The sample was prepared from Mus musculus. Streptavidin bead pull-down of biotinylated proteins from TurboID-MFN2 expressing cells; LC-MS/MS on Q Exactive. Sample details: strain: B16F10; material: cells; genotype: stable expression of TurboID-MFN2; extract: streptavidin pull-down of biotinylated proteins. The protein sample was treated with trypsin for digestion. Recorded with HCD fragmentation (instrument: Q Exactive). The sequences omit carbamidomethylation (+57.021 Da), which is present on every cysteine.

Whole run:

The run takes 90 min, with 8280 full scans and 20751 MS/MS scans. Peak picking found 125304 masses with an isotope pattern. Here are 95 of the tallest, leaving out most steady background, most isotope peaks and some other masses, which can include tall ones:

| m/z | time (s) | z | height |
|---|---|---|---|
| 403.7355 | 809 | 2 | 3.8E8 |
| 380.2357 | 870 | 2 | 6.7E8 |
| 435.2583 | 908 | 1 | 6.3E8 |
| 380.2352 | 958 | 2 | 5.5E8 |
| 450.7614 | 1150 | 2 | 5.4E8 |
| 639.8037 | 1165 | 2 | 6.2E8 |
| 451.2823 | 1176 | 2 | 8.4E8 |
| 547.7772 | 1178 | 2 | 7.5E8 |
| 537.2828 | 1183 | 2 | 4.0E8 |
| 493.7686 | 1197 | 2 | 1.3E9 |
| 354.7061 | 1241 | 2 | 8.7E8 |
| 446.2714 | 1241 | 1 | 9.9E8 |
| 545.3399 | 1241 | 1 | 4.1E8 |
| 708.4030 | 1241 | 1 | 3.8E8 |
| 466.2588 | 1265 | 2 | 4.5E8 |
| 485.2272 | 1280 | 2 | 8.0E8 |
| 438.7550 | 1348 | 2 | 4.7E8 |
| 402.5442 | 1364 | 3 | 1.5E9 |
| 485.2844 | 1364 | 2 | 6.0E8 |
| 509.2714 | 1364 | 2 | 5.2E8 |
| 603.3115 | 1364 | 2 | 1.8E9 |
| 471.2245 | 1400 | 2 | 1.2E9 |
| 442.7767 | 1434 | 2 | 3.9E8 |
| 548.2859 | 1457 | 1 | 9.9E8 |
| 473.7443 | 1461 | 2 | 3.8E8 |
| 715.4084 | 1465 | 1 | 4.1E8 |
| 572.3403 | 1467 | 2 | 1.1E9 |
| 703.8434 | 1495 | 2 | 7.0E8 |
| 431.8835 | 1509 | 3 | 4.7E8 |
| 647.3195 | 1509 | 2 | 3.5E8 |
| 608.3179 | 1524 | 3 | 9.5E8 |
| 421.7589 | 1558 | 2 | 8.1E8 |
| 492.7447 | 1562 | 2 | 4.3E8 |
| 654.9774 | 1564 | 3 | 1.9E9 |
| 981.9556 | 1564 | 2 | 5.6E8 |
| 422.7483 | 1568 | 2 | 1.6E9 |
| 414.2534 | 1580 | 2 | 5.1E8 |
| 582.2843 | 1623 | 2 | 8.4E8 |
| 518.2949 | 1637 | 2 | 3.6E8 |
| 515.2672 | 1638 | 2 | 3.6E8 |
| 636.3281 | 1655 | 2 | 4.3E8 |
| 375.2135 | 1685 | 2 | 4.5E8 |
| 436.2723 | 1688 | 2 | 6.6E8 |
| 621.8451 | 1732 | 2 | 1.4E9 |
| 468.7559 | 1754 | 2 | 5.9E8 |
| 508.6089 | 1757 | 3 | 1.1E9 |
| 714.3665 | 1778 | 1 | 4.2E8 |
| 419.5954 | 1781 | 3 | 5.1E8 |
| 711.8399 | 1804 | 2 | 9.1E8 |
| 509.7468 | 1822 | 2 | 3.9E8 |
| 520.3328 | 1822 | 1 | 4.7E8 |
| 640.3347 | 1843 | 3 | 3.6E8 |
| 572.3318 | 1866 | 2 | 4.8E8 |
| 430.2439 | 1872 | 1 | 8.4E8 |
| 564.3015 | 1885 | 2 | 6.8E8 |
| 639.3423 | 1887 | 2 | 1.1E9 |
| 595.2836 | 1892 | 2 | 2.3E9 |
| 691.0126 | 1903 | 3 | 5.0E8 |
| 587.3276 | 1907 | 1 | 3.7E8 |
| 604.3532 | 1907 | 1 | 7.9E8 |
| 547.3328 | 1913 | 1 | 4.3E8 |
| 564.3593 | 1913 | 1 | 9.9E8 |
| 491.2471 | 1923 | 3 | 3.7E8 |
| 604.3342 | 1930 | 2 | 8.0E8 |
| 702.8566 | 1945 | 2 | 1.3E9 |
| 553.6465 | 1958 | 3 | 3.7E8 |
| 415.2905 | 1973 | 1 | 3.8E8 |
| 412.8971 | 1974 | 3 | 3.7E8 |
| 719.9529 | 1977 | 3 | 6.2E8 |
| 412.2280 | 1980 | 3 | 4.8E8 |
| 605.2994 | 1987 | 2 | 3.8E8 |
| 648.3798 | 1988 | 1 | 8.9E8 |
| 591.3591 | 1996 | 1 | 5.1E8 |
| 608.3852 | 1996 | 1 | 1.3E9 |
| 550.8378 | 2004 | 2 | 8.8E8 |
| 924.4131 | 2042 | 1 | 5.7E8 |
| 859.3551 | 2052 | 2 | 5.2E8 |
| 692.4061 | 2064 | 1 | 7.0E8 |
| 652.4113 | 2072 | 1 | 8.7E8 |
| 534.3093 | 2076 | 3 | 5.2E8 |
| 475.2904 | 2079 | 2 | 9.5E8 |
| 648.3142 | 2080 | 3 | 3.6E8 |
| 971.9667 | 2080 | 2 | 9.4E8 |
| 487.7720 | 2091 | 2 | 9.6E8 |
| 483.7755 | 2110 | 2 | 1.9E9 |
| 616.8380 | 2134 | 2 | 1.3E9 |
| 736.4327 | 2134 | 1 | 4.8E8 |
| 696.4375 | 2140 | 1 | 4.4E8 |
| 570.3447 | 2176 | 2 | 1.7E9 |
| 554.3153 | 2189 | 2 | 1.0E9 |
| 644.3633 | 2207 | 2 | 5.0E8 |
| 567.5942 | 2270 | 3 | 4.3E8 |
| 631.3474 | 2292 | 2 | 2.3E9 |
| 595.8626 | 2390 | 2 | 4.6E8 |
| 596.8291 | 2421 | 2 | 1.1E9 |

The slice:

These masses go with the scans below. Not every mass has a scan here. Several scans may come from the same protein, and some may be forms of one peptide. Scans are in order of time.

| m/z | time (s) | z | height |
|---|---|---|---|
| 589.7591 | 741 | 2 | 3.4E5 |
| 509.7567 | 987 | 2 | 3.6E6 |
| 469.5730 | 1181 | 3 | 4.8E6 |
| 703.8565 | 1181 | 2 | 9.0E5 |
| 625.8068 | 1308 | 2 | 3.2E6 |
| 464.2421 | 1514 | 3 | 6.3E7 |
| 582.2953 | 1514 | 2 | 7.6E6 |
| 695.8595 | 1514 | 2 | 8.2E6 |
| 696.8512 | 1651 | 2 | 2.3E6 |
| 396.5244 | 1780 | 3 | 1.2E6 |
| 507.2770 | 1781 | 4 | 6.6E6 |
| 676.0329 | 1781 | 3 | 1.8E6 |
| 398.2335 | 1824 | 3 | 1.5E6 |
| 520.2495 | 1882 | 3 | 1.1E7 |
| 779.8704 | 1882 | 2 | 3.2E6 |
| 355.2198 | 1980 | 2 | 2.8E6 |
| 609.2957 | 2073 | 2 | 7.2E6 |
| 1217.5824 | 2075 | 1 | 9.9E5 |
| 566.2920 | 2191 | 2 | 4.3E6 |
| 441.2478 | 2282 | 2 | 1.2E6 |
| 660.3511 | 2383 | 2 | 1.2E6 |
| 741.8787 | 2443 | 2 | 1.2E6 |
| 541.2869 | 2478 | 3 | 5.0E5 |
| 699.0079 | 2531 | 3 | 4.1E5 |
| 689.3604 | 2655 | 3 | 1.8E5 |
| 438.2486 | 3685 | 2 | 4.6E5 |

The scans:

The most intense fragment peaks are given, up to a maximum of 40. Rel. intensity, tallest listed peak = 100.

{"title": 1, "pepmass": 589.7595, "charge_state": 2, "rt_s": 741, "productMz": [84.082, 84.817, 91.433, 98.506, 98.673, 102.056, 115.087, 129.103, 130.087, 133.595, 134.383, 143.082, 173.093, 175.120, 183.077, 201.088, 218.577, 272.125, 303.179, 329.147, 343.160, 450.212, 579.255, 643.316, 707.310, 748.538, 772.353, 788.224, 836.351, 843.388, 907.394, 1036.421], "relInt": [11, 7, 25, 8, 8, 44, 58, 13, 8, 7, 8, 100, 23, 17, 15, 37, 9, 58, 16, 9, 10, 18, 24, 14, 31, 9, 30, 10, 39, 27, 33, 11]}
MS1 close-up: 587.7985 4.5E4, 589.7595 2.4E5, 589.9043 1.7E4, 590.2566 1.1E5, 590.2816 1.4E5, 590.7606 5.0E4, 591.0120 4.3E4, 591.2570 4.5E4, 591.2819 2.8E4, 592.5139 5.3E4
Peak labels:
102.056 imm E
115.087 a2
143.082 b2
173.093 AE-28 internal
175.120 y1
183.077 AE-18 internal
201.088 AE internal
272.125 b3
303.179 y2
329.147 AEQ internal
343.160 b4
450.212 y3
579.255 y4
643.316 y5-64
707.310 y5
772.353 y6-64
836.351 y6
907.394 y7
1036.421 y8
Peptide: AAEAEQEM(ox)QR, 0.99
Source protein: Merlin (Nf2, P46662)

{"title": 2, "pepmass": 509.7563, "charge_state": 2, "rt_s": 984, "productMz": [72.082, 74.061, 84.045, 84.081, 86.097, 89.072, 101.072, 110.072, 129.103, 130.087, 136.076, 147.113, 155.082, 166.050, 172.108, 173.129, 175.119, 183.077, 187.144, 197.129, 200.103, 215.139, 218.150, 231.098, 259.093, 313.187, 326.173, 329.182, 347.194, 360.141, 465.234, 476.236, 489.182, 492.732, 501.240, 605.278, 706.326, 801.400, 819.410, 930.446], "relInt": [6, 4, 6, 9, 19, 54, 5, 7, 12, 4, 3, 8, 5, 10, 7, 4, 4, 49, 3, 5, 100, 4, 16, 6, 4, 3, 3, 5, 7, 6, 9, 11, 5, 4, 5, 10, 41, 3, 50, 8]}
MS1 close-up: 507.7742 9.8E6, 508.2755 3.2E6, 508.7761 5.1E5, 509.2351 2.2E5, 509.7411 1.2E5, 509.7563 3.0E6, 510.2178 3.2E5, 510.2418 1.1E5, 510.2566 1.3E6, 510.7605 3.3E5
Peak labels:
74.061 imm T
84.045 imm E-18
84.081 imm K-17
86.097 imm L/I
101.072 imm Q
129.103 y1-18
130.087 y1-17
147.113 y1
172.108 a2
183.077 b2-17
187.144 IT-28 internal
197.129 IT-18 internal
200.103 b2
215.139 IT internal
218.150 y2
231.098 TE internal
259.093 EE internal
313.187 b3
329.182 y3-18
347.194 y3
360.141 TEE internal
465.234 y8-18^2+
476.236 y4
489.182 TEEE internal
501.240 parent-17^2+
605.278 y5
706.326 y6
801.400 y7-18
819.410 y7
930.446 y8-17
Peptide: AQITEEEAK, 0.99
Source protein: Merlin (Nf2, P46662)

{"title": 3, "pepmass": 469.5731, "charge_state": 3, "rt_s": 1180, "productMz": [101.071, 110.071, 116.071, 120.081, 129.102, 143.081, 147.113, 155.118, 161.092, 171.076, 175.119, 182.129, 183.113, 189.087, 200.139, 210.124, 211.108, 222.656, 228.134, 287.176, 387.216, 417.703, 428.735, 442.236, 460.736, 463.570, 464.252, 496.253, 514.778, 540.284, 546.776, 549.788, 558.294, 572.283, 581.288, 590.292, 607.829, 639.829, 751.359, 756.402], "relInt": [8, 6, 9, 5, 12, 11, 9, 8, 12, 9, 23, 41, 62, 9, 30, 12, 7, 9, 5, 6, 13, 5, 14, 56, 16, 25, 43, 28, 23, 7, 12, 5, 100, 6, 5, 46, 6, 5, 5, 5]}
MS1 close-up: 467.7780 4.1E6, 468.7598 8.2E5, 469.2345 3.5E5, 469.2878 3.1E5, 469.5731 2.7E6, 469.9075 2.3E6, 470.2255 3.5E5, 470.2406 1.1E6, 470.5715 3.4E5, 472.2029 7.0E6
Peak labels:
101.071 a1
175.119 y1
200.139 a2
210.124 b2-18
211.108 b2-17
222.656 y3^2+
228.134 b2
287.176 y4^2+
387.216 y6^2+
428.735 y7-64^2+
460.736 y7^2+
463.570 parent-18^3+
464.252 y8-64^2+
496.253 y8^2+
514.778 y9-64^2+
546.776 y9^2+
558.294 y10-64^2+
581.288 y10-18^2+
590.292 y10^2+
607.829 y11-64^2+
639.829 y11^2+
756.402 y6-17
Peptide: QVSTAM(ox)AEEIRR, 0.99
Source protein: Mitofusin-2 (Mfn2, Q80U63)

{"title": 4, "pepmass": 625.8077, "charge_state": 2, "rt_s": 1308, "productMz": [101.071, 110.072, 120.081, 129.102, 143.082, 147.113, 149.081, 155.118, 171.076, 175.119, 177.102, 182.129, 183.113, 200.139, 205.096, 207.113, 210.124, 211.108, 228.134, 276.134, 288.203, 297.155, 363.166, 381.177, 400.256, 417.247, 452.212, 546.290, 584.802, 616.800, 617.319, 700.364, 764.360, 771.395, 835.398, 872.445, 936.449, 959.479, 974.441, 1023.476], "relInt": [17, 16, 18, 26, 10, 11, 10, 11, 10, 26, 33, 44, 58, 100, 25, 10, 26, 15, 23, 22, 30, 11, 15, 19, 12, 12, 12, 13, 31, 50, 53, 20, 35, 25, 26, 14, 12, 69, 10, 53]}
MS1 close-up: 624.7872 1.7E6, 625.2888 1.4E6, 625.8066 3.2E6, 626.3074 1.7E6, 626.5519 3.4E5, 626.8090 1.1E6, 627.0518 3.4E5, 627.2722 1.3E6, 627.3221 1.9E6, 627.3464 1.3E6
Peak labels:
101.071 a1
175.119 y1
200.139 a2
210.124 b2-18
211.108 b2-17
228.134 b2
288.203 y2
297.155 b3-18
417.247 y3
546.290 y4
616.800 parent-18^2+
700.364 y6-64
764.360 y6
771.395 y7-64
835.398 y7
872.445 y8-64
936.449 y8
959.479 y9-64
1023.476 y9
Peptide: QVSTAM(ox)AEEIR, 0.99
Source protein: Mitofusin-2 (Mfn2, Q80U63)

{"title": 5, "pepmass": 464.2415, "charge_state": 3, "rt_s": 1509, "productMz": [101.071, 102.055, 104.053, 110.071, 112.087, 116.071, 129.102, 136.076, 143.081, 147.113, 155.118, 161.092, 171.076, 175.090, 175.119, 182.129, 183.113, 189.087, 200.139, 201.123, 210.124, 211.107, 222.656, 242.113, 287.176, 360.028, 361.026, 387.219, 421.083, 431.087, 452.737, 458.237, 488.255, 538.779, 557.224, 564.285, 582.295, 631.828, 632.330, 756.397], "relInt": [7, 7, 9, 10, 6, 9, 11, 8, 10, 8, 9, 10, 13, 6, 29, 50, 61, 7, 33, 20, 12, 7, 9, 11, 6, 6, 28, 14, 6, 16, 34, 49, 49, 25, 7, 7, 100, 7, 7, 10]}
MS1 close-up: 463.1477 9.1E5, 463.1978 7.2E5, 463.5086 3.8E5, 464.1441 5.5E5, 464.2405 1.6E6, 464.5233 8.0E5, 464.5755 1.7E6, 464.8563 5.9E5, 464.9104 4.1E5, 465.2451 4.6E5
Compared with scan 3, the neutral mass is about 15.99 Da lighter. The peaks in common include scan 3's y1, y3^2+, y4^2+ and y6^2+. Moved by the same mass, divided by the ion's charge: scan 3's y7^2+ to 452.737, y8^2+ to 488.255, y9^2+ to 538.779, y10^2+ to 582.295, y11^2+ to 631.828.
Peak labels:
101.071 a1
102.055 imm E
104.053 imm M
112.087 imm R-17
161.092 ST-28 internal
171.076 ST-18 internal
175.119 y1
189.087 ST internal
200.139 a2
210.124 b2-18
211.107 b2-17
222.656 y3^2+
287.176 y4^2+
387.219 y6^2+
452.737 y7^2+
458.237 parent-18^3+
488.255 y8^2+
538.779 y9^2+
582.295 y10^2+
631.828 y11^2+
632.330 y11^2+ M+1
756.397 y6-17
Peptide: QVSTAMAEEIRR, 0.99
Source protein: Mitofusin-2 (Mfn2, Q80U63)

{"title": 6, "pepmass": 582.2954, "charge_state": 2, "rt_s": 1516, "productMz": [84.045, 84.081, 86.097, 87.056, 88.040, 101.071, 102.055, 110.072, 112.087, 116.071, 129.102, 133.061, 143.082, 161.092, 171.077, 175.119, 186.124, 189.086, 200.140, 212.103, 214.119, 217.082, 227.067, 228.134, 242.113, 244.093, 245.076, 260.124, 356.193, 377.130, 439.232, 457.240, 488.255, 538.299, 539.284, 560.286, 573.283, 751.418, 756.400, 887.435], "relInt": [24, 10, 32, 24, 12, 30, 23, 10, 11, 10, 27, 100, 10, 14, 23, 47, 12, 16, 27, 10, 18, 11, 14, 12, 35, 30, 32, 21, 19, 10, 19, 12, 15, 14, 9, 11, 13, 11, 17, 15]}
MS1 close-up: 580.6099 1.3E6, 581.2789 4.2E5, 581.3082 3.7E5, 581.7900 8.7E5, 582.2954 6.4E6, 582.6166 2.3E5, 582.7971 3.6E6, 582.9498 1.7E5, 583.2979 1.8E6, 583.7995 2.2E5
Peak labels:
84.045 imm E-18
86.097 imm L/I
102.055 imm E
112.087 imm R-17
161.092 a2
171.077 b2-18
175.119 y1
189.086 b2
242.113 b3-18
260.124 b3
488.255 y8^2+
573.283 parent-18^2+
756.400 y6-17
887.435 y7-17
Peptide: STAMAEEIRR, 0.55
Source protein: Mitofusin-2 (Mfn2, Q80U63), if the peptide is right

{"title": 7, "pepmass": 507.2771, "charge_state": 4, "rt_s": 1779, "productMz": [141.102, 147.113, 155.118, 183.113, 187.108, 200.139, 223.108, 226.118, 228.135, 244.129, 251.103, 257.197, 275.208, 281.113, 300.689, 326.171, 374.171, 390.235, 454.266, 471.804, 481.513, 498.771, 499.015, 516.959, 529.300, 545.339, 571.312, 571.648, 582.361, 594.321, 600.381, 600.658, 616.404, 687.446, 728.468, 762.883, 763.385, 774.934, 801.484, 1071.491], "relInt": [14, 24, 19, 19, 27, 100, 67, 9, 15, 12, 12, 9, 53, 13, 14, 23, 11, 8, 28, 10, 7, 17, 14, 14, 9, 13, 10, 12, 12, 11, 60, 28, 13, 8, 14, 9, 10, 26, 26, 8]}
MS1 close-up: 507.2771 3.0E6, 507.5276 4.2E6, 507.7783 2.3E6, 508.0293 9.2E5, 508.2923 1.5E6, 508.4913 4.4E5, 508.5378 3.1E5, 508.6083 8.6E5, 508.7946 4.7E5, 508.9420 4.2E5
Peak labels:
147.113 y1
187.108 y3-17^2+
200.139 a2
223.108 SY-28 internal
228.135 b2
244.129 DK internal
251.103 SY internal
257.197 y2-18
275.208 y2
300.689 y5^2+
326.171 PLD internal
390.235 y3
454.266 KPLD internal
471.804 y8^2+
516.959 y13^3+
545.339 y9^2+
571.312 y14^3+
571.648 y14^3+ M+1
582.361 y5-18
728.468 y6
774.934 y13^2+
Peptide: NISYSDKEFTIKPLDKK, 0.99
Source protein: Merlin (Nf2, P46662)

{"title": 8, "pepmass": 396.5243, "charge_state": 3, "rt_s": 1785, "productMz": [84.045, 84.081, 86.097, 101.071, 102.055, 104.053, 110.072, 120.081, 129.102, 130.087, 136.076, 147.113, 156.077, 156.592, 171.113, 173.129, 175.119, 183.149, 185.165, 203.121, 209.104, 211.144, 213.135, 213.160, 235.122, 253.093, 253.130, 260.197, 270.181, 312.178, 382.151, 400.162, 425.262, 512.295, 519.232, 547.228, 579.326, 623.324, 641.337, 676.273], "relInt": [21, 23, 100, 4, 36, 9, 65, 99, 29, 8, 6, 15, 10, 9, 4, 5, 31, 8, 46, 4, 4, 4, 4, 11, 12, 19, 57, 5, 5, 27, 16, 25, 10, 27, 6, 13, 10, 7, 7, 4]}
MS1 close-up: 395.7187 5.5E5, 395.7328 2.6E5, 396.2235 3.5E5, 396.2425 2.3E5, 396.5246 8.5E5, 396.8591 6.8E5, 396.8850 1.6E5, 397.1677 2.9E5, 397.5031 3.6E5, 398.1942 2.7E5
Peak labels:
84.045 imm E-18
86.097 imm L/I
102.055 imm E
110.072 imm H
120.081 imm F
156.592 y2^2+
175.119 y1
213.135 y3^2+
253.093 b2
312.178 y2
400.162 b3
425.262 y3
512.295 y4
519.232 a4
547.228 b4
623.324 y5-18
641.337 y5
676.273 b5
Peptide: HDFFESLHR, 0.99
Source protein: Vacuolar protein sorting 13D (Vps13d, B1ART2)

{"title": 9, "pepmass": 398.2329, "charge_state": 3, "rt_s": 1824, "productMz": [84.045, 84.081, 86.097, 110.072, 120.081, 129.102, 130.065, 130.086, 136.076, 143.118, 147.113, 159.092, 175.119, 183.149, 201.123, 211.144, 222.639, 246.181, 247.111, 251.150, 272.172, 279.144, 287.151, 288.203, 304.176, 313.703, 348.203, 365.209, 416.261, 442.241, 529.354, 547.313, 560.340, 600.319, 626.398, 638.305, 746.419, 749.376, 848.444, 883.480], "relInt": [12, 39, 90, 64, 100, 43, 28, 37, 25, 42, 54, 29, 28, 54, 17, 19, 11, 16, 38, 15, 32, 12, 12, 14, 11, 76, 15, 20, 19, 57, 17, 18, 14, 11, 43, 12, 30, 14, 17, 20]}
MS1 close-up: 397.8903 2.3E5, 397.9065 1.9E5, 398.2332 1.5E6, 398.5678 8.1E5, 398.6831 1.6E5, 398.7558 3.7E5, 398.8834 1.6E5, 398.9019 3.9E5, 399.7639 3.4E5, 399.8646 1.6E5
Peak labels:
84.081 imm K-17
86.097 imm L/I
110.072 imm H
129.102 y1-18
130.086 y1-17
147.113 y1
159.092 imm W
246.181 y2
348.203 PIH internal
365.209 y9^3+
442.241 y7^2+
547.313 y9^2+
560.340 y5
746.419 y6
749.376 PIHWTN internal
848.444 b7
883.480 y7
Peptide: VPIHWTNVVK, 0.99
Source protein: Vacuolar protein sorting 13D (Vps13d, B1ART2)

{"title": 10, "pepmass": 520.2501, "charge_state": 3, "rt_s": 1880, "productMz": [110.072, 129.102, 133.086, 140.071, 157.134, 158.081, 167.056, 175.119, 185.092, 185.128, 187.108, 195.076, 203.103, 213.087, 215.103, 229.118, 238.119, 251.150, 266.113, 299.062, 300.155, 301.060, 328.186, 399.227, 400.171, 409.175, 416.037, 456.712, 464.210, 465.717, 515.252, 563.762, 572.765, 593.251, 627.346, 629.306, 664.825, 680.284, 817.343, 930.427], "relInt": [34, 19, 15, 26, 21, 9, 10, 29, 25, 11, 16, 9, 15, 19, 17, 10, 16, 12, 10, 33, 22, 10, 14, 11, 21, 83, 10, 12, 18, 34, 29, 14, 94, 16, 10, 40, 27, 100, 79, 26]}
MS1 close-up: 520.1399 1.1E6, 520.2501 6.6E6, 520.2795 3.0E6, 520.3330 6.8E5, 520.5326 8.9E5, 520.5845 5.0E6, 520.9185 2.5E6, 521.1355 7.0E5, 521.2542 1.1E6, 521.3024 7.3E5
Peak labels:
110.072 imm H
157.134 AL-28 internal
175.119 y1
185.128 AL internal
187.108 DV-28 internal
203.103 a2
213.087 b2-18
215.103 DV internal
229.118 LD internal
251.150 LH internal
300.155 ALD internal
328.186 LDV internal
400.171 y7-18^2+
409.175 y7^2+
456.712 y8-18^2+
464.210 y4
465.717 y8^2+
515.252 y9^2+
563.762 y10-18^2+
572.765 y10^2+
593.251 y5
664.825 y12^2+
680.284 y6
817.343 y7
930.427 y8
Peptide: ETALDVLHSESSDR, 0.99
Source protein: Merlin (Nf2, P46662)

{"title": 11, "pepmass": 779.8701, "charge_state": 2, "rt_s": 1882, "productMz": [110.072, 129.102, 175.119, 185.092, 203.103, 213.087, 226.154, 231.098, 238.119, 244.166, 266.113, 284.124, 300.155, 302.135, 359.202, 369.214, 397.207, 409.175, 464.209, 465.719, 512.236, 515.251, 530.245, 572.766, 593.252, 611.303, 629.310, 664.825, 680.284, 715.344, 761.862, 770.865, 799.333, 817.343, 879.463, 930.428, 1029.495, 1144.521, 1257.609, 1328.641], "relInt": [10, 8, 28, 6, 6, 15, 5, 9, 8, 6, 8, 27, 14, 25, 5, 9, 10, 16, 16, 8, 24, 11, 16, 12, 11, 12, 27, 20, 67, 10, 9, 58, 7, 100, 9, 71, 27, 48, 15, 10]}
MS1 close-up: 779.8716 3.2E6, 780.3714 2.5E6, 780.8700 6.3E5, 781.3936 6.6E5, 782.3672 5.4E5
The same neutral mass as scan 10, at another charge and at about the same time. Recurring here: scan 10's y6, y7, y7^2+, y8, y8^2+, y9^2+, y10^2+ and y12^2+.
Peak labels:
110.072 imm H
175.119 y1
203.103 a2
213.087 b2-18
231.098 b2
284.124 b3-18
300.155 ALD internal
302.135 b3
397.207 b4-18
409.175 y7^2+
464.209 y4
465.719 y8^2+
512.236 b5-18
515.251 y9^2+
530.245 b5
572.766 y10^2+
593.252 y5
611.303 b6-18
629.310 b6
664.825 y12^2+
680.284 y6
715.344 y13^2+
770.865 parent-18^2+
799.333 y7-18
817.343 y7
879.463 b8
930.428 y8
1029.495 y9
1144.521 y10
1257.609 y11
1328.641 y12
Peptide: ETALDVLHSESSDR, 0.99
Source protein: Merlin (Nf2, P46662)

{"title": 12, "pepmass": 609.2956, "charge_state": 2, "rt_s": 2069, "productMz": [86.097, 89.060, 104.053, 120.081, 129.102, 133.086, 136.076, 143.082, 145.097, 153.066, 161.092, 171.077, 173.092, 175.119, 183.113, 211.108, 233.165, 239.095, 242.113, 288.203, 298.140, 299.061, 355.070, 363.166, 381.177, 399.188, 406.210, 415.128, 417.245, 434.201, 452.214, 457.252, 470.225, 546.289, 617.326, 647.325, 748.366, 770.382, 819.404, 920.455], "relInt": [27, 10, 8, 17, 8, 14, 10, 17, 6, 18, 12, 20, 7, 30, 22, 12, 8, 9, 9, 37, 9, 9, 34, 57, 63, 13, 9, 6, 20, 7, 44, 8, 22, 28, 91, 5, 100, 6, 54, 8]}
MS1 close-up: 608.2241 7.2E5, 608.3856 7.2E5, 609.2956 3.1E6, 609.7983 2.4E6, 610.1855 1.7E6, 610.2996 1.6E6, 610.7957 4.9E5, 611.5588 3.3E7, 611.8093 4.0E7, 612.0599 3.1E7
Relative to scan 4, this peptide measures about 33.02 Da lighter. The peaks in common include scan 4's y1, y2, y3 and y4.
Peak labels:
86.097 imm L/I
104.053 imm M
145.097 TA-28 internal
173.092 TA internal
175.119 y1
183.113 a2
211.108 b2
288.203 y2
298.140 b3
381.177 b4-18
399.188 b4
417.245 y3
452.214 b5-18
470.225 b5
546.289 y4
617.326 y5
748.366 y6
819.404 y7
920.455 y8
Peptide: (pyro)-QVSTAMAEEIR, 0.99
Source protein: Mitofusin-2 (Mfn2, Q80U63)

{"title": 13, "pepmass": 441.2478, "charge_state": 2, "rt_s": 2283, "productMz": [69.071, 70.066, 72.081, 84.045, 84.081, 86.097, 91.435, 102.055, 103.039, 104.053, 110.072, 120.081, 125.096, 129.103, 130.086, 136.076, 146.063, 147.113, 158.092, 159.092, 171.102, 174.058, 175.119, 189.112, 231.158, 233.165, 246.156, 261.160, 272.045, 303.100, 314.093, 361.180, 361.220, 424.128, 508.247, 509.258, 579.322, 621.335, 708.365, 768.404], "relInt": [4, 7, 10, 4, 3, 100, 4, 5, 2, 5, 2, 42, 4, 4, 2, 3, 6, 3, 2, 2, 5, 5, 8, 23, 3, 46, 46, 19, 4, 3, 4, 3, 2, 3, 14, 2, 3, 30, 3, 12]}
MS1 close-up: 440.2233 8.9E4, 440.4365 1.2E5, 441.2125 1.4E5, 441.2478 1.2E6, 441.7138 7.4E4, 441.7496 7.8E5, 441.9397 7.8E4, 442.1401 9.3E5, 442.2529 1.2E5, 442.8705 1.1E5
Peak labels:
86.097 imm L/I
120.081 imm F
158.092 y1-17
175.119 y1
233.165 a2
246.156 y2
261.160 b2
361.180 y3
508.247 y4
621.335 y5
768.404 y6
Peptide: IFIFDAR, 0.98
Source protein: Phosphatidylinositol-3,5-bisphosphate 3-phosphatase MTMR2 (Mtmr2, Q9Z2D1)

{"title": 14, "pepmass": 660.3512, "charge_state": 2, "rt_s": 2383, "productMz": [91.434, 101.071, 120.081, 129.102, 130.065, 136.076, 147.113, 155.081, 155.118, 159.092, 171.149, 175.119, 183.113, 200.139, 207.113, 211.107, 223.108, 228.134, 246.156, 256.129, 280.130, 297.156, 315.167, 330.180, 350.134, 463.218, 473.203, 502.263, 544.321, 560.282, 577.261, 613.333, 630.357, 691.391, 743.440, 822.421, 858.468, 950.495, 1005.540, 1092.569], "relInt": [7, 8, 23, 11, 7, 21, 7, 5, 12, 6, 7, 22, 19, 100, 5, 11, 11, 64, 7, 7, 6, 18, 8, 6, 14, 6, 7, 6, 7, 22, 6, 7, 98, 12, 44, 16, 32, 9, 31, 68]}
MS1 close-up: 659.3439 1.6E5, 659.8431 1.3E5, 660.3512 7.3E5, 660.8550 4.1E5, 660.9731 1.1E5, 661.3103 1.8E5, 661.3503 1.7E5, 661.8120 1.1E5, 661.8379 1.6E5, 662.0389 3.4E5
Peak labels:
120.081 imm F
175.119 y1
200.139 a2
211.107 b2-17
228.134 b2
256.129 PTG internal
297.156 b3-18
315.167 b3
350.134 SFD internal
463.218 LSFD internal
577.261 b5
613.333 y6-17
630.357 y6
743.440 y7
858.468 y8
1005.540 y9
1092.569 y10
Peptide: NLSFDIPTGSLR, 0.99
Source protein: Vacuolar protein sorting 13D (Vps13d, B1ART2)

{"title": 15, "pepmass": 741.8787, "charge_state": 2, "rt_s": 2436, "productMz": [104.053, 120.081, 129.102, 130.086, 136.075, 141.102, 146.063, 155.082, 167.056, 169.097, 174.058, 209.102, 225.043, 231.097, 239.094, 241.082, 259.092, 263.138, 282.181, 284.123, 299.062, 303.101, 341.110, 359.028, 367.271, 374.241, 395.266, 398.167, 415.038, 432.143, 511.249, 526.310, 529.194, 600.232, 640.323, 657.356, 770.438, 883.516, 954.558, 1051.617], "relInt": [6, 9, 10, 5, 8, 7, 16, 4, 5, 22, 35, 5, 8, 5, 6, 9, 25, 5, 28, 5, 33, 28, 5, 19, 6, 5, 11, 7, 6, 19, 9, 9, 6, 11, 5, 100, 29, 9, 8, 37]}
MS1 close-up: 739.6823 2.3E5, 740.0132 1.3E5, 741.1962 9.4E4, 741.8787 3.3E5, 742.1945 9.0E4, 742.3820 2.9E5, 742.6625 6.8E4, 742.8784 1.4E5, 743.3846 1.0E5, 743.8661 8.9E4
Peak labels:
104.053 imm M
129.102 y1-18
130.086 y1-17
141.102 PA-28 internal
146.063 a1
155.082 PG internal
169.097 PA internal
174.058 b1
231.097 EE-28 internal
241.082 EE-18 internal
259.092 EE internal
282.181 PAL internal
284.123 PGE internal
303.101 b2
374.241 y3
395.266 PALL internal
398.167 PGEN internal
432.143 b3
511.249 PGENI internal
526.310 y10^2+
529.194 b4
600.232 b5
640.323 y6-17
657.356 y6
770.438 y7
883.516 y8
954.558 y9
1051.617 y10
Peptide: (ac)-MEEPALLPGENIK, 0.99
Source protein: Phosphatidylinositol-3,5-bisphosphate 3-phosphatase MTMR2 (Mtmr2, Q9Z2D1)

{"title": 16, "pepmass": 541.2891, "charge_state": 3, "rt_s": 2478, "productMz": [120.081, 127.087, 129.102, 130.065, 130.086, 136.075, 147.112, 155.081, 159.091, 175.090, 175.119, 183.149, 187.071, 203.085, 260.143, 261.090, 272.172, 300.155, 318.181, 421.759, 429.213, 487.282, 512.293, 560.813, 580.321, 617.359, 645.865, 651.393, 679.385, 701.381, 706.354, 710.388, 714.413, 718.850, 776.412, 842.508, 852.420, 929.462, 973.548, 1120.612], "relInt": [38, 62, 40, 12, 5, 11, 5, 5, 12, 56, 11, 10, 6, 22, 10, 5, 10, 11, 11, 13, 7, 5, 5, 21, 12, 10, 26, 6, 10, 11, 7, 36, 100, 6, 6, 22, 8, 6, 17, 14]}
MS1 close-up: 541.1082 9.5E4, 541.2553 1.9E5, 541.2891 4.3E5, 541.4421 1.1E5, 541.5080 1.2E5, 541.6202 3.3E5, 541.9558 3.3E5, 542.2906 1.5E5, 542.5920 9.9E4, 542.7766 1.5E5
Peak labels:
120.081 imm F
175.090 a2
175.119 y1
187.071 EG internal
203.085 b2
260.143 MK internal
261.090 ME internal
300.155 EGI internal
318.181 GIF internal
421.759 y7^2+
487.282 y8^2+
560.813 y9^2+
617.359 y5
645.865 y11^2+
701.381 y12-18^2+
710.388 y12^2+
714.413 y6
842.508 y7
973.548 y8
1120.612 y9
Peptide: AMEGIFMKPSELLR, 0.90
Source protein: Stromal cell-derived factor 2 (Sdf2, Q9DCT5)

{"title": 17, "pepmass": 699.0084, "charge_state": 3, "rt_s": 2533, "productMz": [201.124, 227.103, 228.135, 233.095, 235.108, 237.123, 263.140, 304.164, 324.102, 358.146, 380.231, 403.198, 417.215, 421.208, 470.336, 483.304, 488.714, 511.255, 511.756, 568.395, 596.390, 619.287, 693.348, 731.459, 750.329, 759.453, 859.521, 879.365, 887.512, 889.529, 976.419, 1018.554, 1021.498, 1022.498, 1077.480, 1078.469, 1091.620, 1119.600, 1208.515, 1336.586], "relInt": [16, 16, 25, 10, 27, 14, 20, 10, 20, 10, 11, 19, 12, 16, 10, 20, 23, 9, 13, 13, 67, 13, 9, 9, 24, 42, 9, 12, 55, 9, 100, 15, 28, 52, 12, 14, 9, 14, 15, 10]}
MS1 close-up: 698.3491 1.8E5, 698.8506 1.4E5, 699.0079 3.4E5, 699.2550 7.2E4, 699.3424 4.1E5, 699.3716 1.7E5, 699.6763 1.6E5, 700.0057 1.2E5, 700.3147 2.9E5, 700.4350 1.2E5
Peak labels:
227.103 PE internal
228.135 IN internal
233.095 MT internal
304.164 y2
358.146 PEM internal
380.231 b6^2+
483.304 b4
488.714 y7^2+
568.395 a5
596.390 b5
619.287 y4
731.459 a6
750.329 y5
759.453 b6
859.521 a7
879.365 y6
887.512 b7
976.419 y7
1018.554 b8
1077.480 y8
1119.600 b9
1208.515 y9
1336.586 y10
Peptide: RVINLYQMTPEMWEER, 0.99
Source protein: Merlin (Nf2, P46662)

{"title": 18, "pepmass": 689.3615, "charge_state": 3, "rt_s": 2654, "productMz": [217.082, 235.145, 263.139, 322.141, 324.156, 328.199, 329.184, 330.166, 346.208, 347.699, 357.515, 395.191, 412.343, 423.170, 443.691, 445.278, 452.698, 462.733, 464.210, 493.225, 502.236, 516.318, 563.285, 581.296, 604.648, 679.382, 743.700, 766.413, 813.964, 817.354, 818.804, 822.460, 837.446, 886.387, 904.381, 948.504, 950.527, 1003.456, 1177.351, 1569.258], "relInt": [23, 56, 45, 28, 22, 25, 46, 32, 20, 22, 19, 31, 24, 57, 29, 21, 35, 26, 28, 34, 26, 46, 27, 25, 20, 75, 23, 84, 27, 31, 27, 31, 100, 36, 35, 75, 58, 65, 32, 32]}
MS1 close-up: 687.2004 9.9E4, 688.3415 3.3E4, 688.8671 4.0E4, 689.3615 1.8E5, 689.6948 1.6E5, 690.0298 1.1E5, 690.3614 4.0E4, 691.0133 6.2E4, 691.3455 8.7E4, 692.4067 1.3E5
Peak labels:
235.145 a2
263.139 b2
322.141 ASY internal
324.156 PPE internal
328.199 y3-18
329.184 y3-17
346.208 y3
395.191 PPEA internal
423.170 b3
445.278 y4
516.318 y5
581.296 PPEASV internal
679.382 y6
766.413 y7
817.354 b7
822.460 y16^2+
837.446 y8
886.387 b8-18
904.381 b8
950.527 y9
1003.456 b9
Peptide: VYCPPEASVLLASYAVQAK, 0.99
Source protein: Merlin (Nf2, P46662)

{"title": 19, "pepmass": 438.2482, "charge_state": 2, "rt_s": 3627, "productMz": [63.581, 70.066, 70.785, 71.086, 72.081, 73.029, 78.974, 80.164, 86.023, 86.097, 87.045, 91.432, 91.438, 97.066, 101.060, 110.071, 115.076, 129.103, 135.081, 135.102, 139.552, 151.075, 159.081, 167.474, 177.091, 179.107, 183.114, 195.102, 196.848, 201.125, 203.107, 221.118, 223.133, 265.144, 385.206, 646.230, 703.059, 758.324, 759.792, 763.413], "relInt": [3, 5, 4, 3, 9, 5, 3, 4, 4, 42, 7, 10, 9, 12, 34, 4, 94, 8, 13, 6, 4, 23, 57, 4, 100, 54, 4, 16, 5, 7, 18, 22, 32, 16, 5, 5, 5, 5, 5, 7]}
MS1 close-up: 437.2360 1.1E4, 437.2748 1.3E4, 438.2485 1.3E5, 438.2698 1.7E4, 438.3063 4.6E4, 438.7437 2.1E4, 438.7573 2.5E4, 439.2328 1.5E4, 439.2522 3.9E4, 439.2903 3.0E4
Peak labels: nothing assigned
Peptide: not identified

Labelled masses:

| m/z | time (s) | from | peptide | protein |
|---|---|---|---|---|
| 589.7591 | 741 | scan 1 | AAEAEQEM(ox)QR | Nf2 |
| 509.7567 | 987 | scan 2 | AQITEEEAK | Nf2 |
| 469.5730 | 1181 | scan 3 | QVSTAM(ox)AEEIRR | Mfn2 |
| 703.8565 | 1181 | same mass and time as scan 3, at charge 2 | QVSTAM(ox)AEEIRR | Mfn2 |
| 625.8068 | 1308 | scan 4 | QVSTAM(ox)AEEIR | Mfn2 |
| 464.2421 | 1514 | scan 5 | QVSTAMAEEIRR | Mfn2 |
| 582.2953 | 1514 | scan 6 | STAMAEEIRR (uncertain) | Mfn2, if the peptide is right |
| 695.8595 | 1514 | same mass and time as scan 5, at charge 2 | QVSTAMAEEIRR | Mfn2 |
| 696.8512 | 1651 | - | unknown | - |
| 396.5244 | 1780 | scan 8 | HDFFESLHR | Vps13d |
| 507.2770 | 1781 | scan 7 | NISYSDKEFTIKPLDKK | Nf2 |
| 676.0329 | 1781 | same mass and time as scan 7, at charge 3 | NISYSDKEFTIKPLDKK | Nf2 |
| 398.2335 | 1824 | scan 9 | VPIHWTNVVK | Vps13d |
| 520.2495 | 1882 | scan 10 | ETALDVLHSESSDR | Nf2 |
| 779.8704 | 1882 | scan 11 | ETALDVLHSESSDR | Nf2 |
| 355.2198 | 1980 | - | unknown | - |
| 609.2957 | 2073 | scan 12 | (pyro)-QVSTAMAEEIR | Mfn2 |
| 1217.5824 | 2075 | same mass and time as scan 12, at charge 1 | (pyro)-QVSTAMAEEIR | Mfn2 |
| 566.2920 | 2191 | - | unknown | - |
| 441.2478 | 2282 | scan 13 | IFIFDAR | Mtmr2 |
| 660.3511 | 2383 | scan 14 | NLSFDIPTGSLR | Vps13d |
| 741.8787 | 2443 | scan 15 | (ac)-MEEPALLPGENIK | Mtmr2 |
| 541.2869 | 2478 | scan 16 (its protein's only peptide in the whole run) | AMEGIFMKPSELLR | Sdf2 (rests on one peptide) |
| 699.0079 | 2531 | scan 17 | RVINLYQMTPEMWEER | Nf2 |
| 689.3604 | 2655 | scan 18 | VYCPPEASVLLASYAVQAK | Nf2 |
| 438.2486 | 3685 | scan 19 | unknown | - |

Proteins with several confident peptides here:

- Scans 1, 2, 7, 10, 11, 17 and 18: 6 peptides of Merlin (Nf2, P46662). These scans cover residues 131-149, 172-187, 263-279, 388-396, 402-411 and 555-568 of its 596 residues.
- Scans 3, 4, 5 and 12: 2 peptides of Mitofusin-2 (Mfn2, Q80U63). These scans cover residues 429-440 of its 757 residues. Scan 6 may belong here too.
- Scans 8, 9 and 14: 3 peptides of Vacuolar protein sorting 13D (Vps13d, B1ART2). These scans cover residues 1026-1037, 1474-1482 and 3113-3122 of its 4390 residues.
- Scans 13 and 15: 2 peptides of Phosphatidylinositol-3,5-bisphosphate 3-phosphatase MTMR2 (Mtmr2, Q9Z2D1). These scans cover residues 73-85 and 316-322 of its 643 residues.